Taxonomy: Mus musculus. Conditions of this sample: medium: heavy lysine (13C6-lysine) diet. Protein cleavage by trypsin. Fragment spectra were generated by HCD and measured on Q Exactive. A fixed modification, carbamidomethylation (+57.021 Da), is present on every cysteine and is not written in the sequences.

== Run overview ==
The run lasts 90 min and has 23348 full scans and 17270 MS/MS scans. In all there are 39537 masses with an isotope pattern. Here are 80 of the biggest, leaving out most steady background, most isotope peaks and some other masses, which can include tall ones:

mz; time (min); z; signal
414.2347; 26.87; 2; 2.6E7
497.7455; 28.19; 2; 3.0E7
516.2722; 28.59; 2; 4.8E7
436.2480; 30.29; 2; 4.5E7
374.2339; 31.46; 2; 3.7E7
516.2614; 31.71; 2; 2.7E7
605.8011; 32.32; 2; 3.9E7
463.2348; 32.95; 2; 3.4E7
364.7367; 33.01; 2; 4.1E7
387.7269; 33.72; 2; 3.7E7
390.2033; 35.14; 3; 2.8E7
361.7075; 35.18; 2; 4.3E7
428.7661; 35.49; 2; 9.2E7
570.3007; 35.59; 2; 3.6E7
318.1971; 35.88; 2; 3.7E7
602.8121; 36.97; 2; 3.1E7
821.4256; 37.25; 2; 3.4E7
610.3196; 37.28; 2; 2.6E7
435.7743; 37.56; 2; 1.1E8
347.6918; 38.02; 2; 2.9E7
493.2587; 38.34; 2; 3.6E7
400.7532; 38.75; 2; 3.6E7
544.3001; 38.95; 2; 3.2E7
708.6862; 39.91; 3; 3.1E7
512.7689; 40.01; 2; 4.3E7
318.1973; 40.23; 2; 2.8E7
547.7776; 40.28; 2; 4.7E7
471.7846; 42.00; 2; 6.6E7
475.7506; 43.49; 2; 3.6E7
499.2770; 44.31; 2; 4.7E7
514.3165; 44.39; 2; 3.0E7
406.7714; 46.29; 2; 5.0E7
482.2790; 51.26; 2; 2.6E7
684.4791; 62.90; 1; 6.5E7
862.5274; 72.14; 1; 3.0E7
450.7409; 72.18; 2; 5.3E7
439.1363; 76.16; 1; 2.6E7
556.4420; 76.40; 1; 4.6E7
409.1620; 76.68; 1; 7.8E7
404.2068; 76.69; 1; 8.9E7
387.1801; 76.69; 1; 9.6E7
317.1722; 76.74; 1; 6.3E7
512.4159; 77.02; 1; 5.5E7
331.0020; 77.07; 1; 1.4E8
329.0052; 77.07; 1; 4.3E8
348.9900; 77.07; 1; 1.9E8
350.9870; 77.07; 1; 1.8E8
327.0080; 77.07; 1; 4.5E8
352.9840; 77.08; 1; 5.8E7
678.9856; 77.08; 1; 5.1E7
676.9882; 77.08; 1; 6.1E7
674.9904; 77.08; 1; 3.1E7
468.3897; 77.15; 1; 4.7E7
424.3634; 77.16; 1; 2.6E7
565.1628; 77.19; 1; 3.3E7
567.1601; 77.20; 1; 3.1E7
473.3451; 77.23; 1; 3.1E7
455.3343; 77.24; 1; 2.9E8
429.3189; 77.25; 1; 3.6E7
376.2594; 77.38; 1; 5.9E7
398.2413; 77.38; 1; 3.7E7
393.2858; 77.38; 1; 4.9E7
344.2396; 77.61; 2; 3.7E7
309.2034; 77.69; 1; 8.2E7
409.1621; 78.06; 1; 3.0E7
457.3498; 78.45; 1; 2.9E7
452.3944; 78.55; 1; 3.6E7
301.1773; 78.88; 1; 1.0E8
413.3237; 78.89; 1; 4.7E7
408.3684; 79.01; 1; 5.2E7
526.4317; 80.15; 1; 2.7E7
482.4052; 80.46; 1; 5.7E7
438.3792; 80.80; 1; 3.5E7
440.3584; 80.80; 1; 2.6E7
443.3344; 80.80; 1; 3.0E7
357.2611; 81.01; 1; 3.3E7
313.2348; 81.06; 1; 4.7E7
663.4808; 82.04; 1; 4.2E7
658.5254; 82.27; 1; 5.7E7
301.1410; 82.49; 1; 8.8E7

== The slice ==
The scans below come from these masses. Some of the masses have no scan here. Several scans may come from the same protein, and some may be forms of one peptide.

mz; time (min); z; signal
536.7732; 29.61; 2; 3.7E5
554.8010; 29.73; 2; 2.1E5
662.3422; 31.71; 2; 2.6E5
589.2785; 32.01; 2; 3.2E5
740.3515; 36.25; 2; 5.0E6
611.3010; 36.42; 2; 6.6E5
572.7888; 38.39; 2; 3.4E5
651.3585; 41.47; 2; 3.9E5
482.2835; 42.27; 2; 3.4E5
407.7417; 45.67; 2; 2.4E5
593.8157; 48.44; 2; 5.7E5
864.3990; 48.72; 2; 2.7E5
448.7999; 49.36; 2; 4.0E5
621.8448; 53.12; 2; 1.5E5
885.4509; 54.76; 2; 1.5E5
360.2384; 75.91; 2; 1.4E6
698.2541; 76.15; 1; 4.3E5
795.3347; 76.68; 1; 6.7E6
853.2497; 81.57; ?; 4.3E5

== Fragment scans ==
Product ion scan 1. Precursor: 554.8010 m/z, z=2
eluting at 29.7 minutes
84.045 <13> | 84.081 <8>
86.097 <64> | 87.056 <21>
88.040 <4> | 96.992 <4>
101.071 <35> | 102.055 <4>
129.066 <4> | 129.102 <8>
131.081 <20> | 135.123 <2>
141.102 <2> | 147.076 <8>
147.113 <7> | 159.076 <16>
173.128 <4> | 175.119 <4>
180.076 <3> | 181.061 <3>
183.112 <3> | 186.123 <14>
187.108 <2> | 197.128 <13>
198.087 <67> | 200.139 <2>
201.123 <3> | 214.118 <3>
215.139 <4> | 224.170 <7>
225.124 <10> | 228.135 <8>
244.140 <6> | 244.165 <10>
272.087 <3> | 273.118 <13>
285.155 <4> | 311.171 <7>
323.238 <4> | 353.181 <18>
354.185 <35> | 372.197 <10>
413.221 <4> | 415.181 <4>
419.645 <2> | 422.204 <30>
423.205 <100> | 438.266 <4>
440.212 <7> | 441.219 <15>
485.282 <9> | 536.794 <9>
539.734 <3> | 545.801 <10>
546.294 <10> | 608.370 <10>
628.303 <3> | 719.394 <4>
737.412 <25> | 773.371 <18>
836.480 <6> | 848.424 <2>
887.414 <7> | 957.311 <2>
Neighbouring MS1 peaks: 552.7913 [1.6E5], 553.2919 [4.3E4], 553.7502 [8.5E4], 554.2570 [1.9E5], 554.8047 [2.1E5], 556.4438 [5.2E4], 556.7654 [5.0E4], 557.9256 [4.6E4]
Candidates, best first:
- SANVEAVDVAK[+6.0201] - fairly high
From: Glycine dehydrogenase (decarboxylating), mitochondrial (Gldc, Q91W43)
Peak labels: 737.41 y7, 87.06 immonium N, 131.08 a2, 159.08 b2, 273.12 b3, 84.05 immonium E-H2O, 608.37 y6, 224.17 y2, 836.48 y8, 102.06 immonium E, 88.04 immonium D, 438.27 y4, 323.24 y3, 135.12 y1-H2O

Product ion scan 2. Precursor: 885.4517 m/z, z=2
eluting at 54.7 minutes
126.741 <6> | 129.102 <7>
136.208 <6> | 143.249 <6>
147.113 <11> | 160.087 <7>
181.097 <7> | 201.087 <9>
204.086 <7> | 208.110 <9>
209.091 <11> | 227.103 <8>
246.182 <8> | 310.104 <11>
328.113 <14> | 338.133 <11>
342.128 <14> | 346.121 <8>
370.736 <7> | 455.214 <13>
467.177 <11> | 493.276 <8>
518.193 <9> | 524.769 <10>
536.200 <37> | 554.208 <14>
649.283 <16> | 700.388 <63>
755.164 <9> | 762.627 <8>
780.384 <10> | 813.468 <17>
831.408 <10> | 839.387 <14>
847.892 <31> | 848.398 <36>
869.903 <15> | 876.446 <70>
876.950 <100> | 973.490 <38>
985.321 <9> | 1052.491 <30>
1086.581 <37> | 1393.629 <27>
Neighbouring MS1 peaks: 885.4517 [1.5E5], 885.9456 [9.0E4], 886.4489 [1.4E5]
Candidates, best first:
- QPEESLLCLPEDIVK - fairly high
From: Adenylate cyclase type 8 (Adcy8, P97490)
Peak labels: 876.95 precursor-NH3^2, 876.45 precursor-H2O^2, 700.39 y6, 973.49 y8, 1086.58 y9, 1052.49 b9-H2O, 1393.63 b12-H2O, 813.47 y7, 328.11 int(EES-H2O), 342.13 int(PED), 554.21 b5-NH3, 455.21 int(LPED), 338.13 b3-NH3, 209.09 b2-NH3, 467.18 b4-NH3, 147.11 y1, 780.38 b7-NH3, 208.11 b2-H2O, 346.12 int(EES), 246.18 y2, 227.10 int(PE), 129.10 y1-H2O

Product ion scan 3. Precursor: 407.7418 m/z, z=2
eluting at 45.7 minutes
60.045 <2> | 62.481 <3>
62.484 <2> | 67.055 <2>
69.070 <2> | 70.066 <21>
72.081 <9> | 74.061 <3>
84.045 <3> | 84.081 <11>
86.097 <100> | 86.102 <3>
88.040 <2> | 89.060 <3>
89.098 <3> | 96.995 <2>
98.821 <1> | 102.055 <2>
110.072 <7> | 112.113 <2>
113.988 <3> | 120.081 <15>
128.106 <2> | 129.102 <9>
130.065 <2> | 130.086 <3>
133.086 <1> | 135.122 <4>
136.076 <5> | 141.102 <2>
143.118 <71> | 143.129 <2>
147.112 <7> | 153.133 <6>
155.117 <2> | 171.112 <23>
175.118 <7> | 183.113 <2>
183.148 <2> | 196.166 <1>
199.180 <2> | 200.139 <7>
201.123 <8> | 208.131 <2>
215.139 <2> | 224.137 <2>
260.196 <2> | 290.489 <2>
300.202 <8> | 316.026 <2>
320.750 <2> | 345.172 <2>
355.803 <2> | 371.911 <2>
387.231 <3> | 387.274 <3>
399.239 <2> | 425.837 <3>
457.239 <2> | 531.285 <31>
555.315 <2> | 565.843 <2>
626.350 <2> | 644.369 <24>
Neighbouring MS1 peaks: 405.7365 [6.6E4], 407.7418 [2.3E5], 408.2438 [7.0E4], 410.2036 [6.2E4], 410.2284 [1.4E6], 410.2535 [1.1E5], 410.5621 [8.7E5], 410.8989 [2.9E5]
Candidates, best first:
- GLLGSSFK[+6.0201] - high
From: Glycine dehydrogenase (decarboxylating), mitochondrial (Gldc, Q91W43)
Peak labels: 86.10 immonium L/I, 143.12 a2, 531.29 y5, 644.37 y6, 171.11 b2, 120.08 immonium F, 300.20 y2, 153.13 y1, 135.12 y1-H2O, 387.23 y3, 60.05 immonium S, 457.24 y4-NH3

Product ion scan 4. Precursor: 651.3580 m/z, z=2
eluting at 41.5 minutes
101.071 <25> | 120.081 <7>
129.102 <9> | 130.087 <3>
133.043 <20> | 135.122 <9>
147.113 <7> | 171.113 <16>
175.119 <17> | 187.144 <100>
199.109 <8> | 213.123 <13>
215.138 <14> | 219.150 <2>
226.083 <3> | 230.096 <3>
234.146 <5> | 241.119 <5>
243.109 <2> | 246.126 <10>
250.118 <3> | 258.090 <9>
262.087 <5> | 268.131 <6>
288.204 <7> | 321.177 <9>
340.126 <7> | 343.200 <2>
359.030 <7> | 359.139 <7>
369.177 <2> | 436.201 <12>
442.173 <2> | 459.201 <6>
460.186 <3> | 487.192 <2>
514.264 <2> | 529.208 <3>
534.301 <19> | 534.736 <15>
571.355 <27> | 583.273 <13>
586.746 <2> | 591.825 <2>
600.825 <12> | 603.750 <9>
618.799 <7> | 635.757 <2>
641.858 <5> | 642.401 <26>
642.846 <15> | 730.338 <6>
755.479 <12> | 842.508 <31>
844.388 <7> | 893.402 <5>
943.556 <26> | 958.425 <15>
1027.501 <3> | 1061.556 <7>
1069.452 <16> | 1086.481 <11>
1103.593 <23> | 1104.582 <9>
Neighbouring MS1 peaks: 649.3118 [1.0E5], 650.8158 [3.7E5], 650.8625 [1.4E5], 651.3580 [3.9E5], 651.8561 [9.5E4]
Candidates, best first:
- TPCTSIAPSLVR - fairly high
From: Diacylglycerol kinase theta (Dgkq, Q6P5E8)
Peak labels: 842.51 y8, 571.36 y5, 943.56 y9, 642.40 y6, 1103.59 y10, 133.04 immonium C(cam), 175.12 y1, 171.11 a2, 642.85 precursor-NH3^2, 755.48 y7, 600.83 y11^2, 199.11 b2, 359.14 b3, 529.21 b5-H2O, 460.19 b4, 442.17 b4-H2O, 591.83 y11-H2O^2
Probably mixed in: TIQNNFFDSSK/2 at m/z 650.81, with 147.11 y1, 215.14 b2, 234.15 y2, 321.18 y3, 343.20 b3, 436.20 y4, 583.27 y5, 730.34 y6, 844.39 y7, 958.43 y8, 1086.48 y9

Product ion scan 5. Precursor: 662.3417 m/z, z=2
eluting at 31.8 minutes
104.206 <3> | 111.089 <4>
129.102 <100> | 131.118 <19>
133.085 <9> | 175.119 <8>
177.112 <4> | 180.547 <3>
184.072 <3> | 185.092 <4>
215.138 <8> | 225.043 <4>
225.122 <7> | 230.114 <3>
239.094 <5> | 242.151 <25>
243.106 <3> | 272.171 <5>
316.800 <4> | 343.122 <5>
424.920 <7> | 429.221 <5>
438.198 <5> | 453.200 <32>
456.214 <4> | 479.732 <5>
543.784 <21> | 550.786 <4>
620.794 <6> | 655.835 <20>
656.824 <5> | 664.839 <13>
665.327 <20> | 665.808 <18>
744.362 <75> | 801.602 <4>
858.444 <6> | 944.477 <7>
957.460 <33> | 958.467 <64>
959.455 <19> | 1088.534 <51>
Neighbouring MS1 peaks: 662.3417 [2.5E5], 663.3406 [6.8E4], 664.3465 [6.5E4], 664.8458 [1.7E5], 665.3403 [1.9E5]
Candidates, best first: not identified

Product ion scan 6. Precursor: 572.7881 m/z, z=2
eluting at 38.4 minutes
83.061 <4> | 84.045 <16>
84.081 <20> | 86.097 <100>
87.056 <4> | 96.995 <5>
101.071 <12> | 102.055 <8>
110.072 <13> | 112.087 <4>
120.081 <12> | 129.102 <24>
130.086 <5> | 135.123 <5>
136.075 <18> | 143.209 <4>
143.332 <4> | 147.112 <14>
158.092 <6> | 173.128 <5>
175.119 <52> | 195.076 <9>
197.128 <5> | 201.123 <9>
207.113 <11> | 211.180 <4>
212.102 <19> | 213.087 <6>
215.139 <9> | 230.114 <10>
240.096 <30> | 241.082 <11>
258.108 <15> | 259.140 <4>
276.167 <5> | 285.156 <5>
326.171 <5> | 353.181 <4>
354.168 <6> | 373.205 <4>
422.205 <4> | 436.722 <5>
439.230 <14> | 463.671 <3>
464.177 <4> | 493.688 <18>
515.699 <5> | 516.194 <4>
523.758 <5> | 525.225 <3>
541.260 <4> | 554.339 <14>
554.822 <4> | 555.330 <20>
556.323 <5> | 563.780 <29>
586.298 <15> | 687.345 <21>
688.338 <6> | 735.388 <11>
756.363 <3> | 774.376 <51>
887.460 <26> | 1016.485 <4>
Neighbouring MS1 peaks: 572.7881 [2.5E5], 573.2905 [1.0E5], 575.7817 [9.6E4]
Candidates, best first:
- QEISTFYTR - high
From: Metal transporter (Cnnm1, A0A286YDL2)
Peak labels: 86.10 immonium L/I, 175.12 y1, 774.38 y6, 240.10 b2-H2O, 563.78 precursor-H2O^2, 887.46 y7, 687.35 y5, 136.08 immonium Y, 84.05 immonium E-H2O, 586.30 y4, 258.11 b2, 439.23 y3, 120.08 immonium F, 101.07 a1, 241.08 b2-NH3, 230.11 a2, 201.12 int(IS), 102.06 immonium E, 354.17 b3-NH3, 158.09 y1-NH3, 173.13 int(IS-CO), 276.17 y2, 112.09 immonium R-NH3, 422.21 y3-NH3, 353.18 b3-H2O, 259.14 y2-NH3, 541.26 b5-H2O, 756.36 y6-H2O

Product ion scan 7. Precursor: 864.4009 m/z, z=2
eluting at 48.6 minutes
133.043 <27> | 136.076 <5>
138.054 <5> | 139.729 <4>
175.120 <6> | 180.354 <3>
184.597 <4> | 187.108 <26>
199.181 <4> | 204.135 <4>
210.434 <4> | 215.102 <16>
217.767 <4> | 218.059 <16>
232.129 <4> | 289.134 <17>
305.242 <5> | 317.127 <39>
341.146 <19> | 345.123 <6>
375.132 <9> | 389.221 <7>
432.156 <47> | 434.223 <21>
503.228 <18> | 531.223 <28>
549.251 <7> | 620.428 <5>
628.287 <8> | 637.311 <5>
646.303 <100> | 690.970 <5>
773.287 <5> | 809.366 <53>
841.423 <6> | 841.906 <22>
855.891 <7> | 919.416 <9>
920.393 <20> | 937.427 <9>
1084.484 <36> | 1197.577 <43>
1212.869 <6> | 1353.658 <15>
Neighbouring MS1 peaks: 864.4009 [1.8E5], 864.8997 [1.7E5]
Candidates, best first:
- DVCGVLFQYPDTEGK - high
From: Glycine dehydrogenase (decarboxylating), mitochondrial (Gldc, Q91W43)
Peak labels: 646.30 y6, 809.37 y7, 432.16 b4, 1197.58 y10, 317.13 int(VCG), 1084.48 y9, 531.22 b5, 133.04 immonium C(cam), 187.11 a2, 434.22 y4, 920.39 y8-NH3, 503.23 a5, 215.10 b2, 218.06 int(CG), 1353.66 y12, 937.43 y8, 375.13 b3, 628.29 y6-H2O, 549.25 y5, 855.89 precursor-NH3^2, 389.22 int(LFQ), 136.08 immonium Y, 204.14 y2

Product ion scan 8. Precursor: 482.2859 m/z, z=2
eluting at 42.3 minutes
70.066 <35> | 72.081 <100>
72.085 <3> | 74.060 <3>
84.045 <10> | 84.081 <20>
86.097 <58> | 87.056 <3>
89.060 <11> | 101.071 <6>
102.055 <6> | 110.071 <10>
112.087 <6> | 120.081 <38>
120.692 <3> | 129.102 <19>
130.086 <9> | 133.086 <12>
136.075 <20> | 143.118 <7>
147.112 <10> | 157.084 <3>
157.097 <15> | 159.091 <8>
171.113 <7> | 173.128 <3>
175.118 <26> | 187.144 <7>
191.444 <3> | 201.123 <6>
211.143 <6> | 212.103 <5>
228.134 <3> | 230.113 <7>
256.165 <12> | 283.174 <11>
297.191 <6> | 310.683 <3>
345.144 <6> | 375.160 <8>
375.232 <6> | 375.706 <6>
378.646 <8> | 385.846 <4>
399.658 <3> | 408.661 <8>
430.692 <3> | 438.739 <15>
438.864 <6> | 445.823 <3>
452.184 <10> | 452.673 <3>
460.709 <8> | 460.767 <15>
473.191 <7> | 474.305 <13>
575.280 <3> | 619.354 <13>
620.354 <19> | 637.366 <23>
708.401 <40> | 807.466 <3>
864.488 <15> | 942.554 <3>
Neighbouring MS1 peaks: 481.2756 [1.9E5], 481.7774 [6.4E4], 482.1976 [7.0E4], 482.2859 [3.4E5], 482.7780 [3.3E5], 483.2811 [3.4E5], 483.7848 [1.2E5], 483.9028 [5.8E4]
Candidates, best first:
- VGVAYVSIR - high
From: Diacylglycerol kinase theta (Dgkq, Q6P5E8)
Peak labels: 72.08 immonium V, 86.10 immonium L/I, 708.40 y6, 175.12 y1, 637.37 y5, 136.08 immonium Y, 129.10 a2, 157.10 b2, 864.49 y8, 619.35 y5-H2O, 474.31 y4, 256.17 b3, 143.12 int(VA-CO), 171.11 int(VA), 375.23 y3, 112.09 immonium R-NH3, 201.12 int(SI), 807.47 y7, 228.13 int(GVA), 173.13 int(SI-CO)

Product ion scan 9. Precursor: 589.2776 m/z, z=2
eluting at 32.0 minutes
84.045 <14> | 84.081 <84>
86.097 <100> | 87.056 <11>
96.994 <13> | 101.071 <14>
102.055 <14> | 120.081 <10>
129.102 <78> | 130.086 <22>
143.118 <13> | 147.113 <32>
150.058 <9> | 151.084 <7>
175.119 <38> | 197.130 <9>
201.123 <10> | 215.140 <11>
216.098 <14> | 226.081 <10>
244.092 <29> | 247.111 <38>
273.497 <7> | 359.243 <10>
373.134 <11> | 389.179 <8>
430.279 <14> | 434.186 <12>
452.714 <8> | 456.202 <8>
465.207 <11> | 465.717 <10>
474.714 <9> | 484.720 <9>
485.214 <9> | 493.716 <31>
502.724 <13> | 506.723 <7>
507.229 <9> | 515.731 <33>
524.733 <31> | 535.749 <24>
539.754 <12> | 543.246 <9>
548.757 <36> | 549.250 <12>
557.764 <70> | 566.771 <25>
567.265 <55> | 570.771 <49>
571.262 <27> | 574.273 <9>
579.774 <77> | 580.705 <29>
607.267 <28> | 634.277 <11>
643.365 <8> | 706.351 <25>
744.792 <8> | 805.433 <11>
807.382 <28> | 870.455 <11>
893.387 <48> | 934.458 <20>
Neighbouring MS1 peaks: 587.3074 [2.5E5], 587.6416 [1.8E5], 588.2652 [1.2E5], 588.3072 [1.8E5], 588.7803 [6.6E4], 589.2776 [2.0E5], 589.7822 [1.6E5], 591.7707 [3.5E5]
Candidates, best first:
- NEEVM[+15.9949]EAALR - high
From: Diacylglycerol kinase theta (Dgkq, Q6P5E8)
Peak labels: 86.10 immonium L/I, 175.12 y1, 244.09 b2, 706.35 y6, 934.46 y8, 84.05 immonium E-H2O, 430.28 y4, 216.10 a2, 102.06 immonium E, 373.13 b3, 805.43 y7, 87.06 a1, 359.24 y3, 226.08 b2-H2O

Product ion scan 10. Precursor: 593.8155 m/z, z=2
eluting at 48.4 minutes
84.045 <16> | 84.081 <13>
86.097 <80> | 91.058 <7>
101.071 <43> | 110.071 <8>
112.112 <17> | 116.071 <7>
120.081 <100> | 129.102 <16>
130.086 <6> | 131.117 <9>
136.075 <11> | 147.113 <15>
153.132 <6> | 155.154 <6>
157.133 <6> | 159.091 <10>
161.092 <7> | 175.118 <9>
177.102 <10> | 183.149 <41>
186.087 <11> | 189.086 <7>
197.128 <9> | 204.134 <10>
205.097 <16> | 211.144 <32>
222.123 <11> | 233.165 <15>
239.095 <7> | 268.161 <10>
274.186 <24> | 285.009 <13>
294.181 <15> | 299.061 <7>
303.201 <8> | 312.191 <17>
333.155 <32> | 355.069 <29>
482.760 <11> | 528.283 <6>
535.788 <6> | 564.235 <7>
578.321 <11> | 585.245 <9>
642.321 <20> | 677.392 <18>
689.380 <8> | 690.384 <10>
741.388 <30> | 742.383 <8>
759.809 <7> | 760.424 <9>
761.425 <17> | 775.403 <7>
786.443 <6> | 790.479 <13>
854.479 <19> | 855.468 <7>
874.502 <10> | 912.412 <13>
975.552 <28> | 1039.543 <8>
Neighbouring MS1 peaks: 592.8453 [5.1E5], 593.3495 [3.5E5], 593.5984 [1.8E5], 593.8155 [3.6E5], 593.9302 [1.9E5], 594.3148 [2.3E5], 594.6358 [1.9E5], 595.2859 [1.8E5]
Candidates, best first:
- FGQIVNM[+15.9949]LDK[+6.0201] - high
From: Ephrin type-A receptor 4 (Epha4, Q03137)
Peak labels: 120.08 immonium F, 86.10 immonium L/I, 101.07 immonium Q, 333.16 b3, 741.39 y6, 975.55 y9-CH4SO, 642.32 y5, 854.48 y7, 677.39 y6-CH4SO, 84.05 immonium Q-NH3, 205.10 b2, 790.48 y7-CH4SO, 482.76 y8-H2O^2, 578.32 y5-CH4SO, 177.10 a2, 268.16 y2, 1039.54 y9, 742.38 b7-CH4SO, 855.47 b8-CH4SO, 153.13 y1, 528.28 y4

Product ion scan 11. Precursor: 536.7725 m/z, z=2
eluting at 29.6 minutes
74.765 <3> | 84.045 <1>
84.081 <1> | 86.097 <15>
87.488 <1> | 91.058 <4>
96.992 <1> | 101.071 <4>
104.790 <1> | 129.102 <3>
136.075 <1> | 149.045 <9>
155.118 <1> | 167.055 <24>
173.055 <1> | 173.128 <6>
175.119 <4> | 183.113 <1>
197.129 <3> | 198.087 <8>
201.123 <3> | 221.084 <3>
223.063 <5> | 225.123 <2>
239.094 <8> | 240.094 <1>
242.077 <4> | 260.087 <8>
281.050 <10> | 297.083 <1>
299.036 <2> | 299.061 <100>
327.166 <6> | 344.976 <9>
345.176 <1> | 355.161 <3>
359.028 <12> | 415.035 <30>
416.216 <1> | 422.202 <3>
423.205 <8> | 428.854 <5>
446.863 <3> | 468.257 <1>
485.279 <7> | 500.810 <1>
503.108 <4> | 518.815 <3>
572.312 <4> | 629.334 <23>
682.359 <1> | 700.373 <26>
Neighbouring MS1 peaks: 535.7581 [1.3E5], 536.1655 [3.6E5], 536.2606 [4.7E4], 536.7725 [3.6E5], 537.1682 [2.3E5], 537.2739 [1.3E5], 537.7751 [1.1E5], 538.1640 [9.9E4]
Candidates, best first:
- GDSLAGSPVNR - high
From: Metal transporter (Cnnm1, A0A286YDL2)
Peak labels: 700.37 y7, 629.33 y6, 86.10 immonium L/I, 260.09 b3, 485.28 y4, 242.08 b3-H2O, 175.12 y1, 572.31 y5, 355.16 b4-H2O, 682.36 y7-H2O, 468.26 y4-NH3, 173.06 b2

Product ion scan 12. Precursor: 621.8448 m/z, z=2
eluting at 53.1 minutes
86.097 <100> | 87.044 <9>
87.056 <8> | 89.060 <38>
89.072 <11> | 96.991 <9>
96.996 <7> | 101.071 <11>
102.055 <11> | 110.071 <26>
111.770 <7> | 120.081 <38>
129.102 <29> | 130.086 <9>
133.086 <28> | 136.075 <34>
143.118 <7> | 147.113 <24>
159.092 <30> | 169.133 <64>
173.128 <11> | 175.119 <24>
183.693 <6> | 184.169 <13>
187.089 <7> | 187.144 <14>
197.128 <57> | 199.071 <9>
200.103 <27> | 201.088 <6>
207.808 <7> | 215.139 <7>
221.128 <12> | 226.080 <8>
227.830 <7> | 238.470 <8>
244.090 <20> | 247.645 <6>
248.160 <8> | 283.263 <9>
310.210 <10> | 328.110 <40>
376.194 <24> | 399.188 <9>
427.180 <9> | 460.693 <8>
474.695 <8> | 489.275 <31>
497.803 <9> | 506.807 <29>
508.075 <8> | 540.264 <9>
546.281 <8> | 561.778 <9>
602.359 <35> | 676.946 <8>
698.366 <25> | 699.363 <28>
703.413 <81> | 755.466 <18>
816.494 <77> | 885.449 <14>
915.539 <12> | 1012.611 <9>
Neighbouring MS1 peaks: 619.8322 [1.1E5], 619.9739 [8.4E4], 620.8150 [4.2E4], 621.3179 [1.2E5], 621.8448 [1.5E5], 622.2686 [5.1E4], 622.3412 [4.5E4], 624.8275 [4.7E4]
Candidates, best first:
- DDPVLTLLSNR - fairly high
From: Metal transporter (Cnnm1, A0A286YDL2)
Peak labels: 86.10 immonium L/I, 703.41 y6, 816.49 y7, 328.11 b3, 602.36 y5, 489.28 y4, 506.81 y9^2, 175.12 y1, 376.19 y3, 310.21 int(PVL), 427.18 b4, 540.26 b5, 497.80 y9-H2O^2, 399.19 a4, 1012.61 y9, 87.06 immonium N

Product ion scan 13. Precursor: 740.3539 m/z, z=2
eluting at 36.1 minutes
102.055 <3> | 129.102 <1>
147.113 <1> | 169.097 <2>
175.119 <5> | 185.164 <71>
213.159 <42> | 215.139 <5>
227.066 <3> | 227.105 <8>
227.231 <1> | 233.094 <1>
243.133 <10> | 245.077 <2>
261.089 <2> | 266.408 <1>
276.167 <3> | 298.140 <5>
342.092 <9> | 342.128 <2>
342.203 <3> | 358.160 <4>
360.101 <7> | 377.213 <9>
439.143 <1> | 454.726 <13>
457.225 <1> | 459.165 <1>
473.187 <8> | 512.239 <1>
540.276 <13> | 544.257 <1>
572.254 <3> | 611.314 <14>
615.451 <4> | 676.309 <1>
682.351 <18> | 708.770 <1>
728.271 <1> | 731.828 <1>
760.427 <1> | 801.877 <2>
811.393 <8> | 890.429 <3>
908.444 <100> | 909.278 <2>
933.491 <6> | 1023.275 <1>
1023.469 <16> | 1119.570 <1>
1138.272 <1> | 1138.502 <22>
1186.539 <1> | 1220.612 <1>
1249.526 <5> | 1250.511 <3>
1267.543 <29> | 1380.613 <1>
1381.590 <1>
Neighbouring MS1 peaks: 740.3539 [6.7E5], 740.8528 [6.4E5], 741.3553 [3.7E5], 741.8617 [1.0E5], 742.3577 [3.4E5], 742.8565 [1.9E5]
Candidates, best first:
- VLEDDPEAAYTTR - high
From: Ephrin type-A receptor 4 (Epha4, Q03137) (or a close relative)
Peak labels: 908.44 y8, 185.16 a2, 213.16 b2, 1267.54 y11, 1138.50 y10, 682.35 y6, 1023.47 y9, 611.31 y5, 540.28 y4, 454.73 y8^2, 243.13 int(LE), 377.21 y3, 342.09 int(EDD-H2O), 811.39 y7, 473.19 int(LEDD), 360.10 int(EDD), 215.14 int(LE-CO), 1249.53 y11-H2O, 298.14 int(PEA), 175.12 y1, 358.16 int(LED), 276.17 y2, 342.20 b3, 572.25 b5, 227.07 int(ED-H2O), 1250.51 y11-NH3, 102.06 immonium E, 890.43 y8-H2O, 245.08 int(ED), 342.13 int(DPE), 1380.61 y12, 457.23 b4, 512.24 y9^2, 731.83 precursor-NH3^2, 544.26 a5

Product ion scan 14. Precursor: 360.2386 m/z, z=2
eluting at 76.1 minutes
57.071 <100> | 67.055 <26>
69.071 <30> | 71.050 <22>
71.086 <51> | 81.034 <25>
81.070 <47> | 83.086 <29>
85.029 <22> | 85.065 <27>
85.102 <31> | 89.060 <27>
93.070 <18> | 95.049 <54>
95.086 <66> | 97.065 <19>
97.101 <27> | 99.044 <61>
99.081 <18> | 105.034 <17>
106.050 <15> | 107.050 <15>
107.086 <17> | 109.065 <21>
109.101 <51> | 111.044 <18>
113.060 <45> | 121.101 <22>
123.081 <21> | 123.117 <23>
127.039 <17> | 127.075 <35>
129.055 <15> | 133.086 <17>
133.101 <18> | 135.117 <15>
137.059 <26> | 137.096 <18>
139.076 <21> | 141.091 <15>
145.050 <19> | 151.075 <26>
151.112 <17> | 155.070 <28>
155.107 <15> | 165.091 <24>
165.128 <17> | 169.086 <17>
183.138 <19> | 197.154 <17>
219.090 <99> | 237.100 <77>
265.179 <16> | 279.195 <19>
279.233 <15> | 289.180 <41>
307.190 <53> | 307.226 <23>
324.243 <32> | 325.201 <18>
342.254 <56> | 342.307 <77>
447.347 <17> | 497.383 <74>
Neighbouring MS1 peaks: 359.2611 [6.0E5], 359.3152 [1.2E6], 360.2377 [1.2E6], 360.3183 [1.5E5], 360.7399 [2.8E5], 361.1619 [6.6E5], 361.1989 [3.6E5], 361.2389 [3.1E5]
Candidates, best first: unidentified

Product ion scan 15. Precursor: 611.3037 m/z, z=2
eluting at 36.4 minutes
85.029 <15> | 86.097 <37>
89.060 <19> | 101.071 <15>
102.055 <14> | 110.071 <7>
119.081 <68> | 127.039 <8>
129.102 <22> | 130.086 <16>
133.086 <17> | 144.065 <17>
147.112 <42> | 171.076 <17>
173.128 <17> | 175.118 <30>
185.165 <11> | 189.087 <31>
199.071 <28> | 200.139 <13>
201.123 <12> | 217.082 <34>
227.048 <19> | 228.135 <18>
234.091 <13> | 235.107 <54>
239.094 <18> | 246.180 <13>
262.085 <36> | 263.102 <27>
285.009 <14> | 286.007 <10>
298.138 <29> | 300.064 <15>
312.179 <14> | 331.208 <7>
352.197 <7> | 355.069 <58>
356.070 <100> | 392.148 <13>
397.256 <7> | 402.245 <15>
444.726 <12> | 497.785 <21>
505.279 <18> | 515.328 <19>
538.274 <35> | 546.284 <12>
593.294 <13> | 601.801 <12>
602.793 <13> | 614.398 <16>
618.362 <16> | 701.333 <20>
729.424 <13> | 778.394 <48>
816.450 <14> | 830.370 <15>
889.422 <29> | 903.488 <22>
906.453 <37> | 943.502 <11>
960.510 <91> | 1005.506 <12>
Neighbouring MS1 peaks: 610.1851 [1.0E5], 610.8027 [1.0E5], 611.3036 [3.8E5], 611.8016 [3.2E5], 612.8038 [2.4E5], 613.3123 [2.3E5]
Candidates, best first:
- TCGSSDVLAGVR - fairly high
From: Diacylglycerol kinase theta (Dgkq, Q6P5E8)
Peak labels: 960.51 y10, 86.10 immonium L/I, 262.09 b2, 175.12 y1, 903.49 y9, 515.33 y5, 228.14 int(AGV), 614.40 y6, 402.25 y4, 816.45 y8, 234.09 a2, 729.42 y7, 331.21 y3

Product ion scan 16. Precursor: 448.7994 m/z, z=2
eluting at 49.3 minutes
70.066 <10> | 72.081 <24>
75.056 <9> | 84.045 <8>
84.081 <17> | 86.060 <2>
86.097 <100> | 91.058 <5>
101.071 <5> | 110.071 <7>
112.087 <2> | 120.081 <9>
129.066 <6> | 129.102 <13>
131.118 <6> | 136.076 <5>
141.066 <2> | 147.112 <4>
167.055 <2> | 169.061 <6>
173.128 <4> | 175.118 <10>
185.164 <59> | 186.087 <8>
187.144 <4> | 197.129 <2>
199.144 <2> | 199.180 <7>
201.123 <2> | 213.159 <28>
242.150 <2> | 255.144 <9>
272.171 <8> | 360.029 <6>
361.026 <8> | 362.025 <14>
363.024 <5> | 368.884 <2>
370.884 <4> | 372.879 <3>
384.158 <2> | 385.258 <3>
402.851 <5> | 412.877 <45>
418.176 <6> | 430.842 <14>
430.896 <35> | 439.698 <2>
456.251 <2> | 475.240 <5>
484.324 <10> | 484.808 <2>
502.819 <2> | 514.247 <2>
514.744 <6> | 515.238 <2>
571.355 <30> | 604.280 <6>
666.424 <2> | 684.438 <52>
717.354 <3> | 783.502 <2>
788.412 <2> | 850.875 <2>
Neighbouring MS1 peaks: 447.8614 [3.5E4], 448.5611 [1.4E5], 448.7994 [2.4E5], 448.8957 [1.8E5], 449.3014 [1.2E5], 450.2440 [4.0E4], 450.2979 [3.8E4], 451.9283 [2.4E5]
Candidates, best first:
- LVLSVLPR - high
From: Adenylate cyclase type 8 (Adcy8, P97490)
Peak labels: 86.10 immonium L/I, 185.16 a2, 684.44 y6, 571.36 y5, 213.16 b2, 72.08 immonium V, 70.07 immonium P, 175.12 y1, 484.32 y4, 255.14 y2-NH3, 272.17 y2, 173.13 int(LS-CO), 385.26 y3, 201.12 int(LS), 783.50 y7, 112.09 immonium R-NH3, 666.42 y6-H2O

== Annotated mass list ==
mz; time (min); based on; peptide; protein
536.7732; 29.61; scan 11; GDSLAGSPVNR; Cnnm1
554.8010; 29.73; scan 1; SANVEAVDVAK[+6.0201]; Gldc
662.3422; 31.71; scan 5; unassigned; -
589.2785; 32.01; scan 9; NEEVM[+15.9949]EAALR; Dgkq
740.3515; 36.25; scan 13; VLEDDPEAAYTTR; Epha4 (or a close relative)
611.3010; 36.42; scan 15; TCGSSDVLAGVR; Dgkq
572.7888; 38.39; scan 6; QEISTFYTR; Cnnm1
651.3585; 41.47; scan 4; TPCTSIAPSLVR; Dgkq
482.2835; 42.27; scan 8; VGVAYVSIR; Dgkq
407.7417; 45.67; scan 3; GLLGSSFK[+6.0201]; Gldc
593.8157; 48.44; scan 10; FGQIVNM[+15.9949]LDK[+6.0201]; Epha4
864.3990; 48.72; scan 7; DVCGVLFQYPDTEGK; Gldc
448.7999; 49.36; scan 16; LVLSVLPR; Adcy8
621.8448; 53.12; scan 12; DDPVLTLLSNR; Cnnm1
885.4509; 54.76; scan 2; QPEESLLCLPEDIVK; Adcy8
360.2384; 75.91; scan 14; unassigned; -
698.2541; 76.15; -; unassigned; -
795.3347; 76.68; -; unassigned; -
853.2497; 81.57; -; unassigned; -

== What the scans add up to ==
- Scans 1, 3 and 7: 3 peptides of Glycine dehydrogenase (decarboxylating), mitochondrial (Gldc, Q91W43). These scans cover residues 263-277, 512-519 and 878-888 of its 1025 residues.
- Scans 2 and 16: 2 peptides of Adenylate cyclase type 8 (Adcy8, P97490). These scans cover residues 371-378 and 587-601 of its 1249 residues.
- Scans 4, 8, 9 and 15: 4 peptides of Diacylglycerol kinase theta (Dgkq, Q6P5E8). These scans cover residues 100-111, 197-208, 321-330 and 400-408 of its 934 residues.
- Scans 6, 11 and 12: 3 peptides of Metal transporter (Cnnm1, A0A286YDL2). These scans cover residues 386-394, 739-749 and 848-858 of its 972 residues.
- Scans 10 and 13: 2 peptides of Ephrin type-A receptor 4 (Epha4, Q03137). These scans cover residues 770-782 and 871-880 of its 986 residues. 1 of the peptides could also come from a close relative.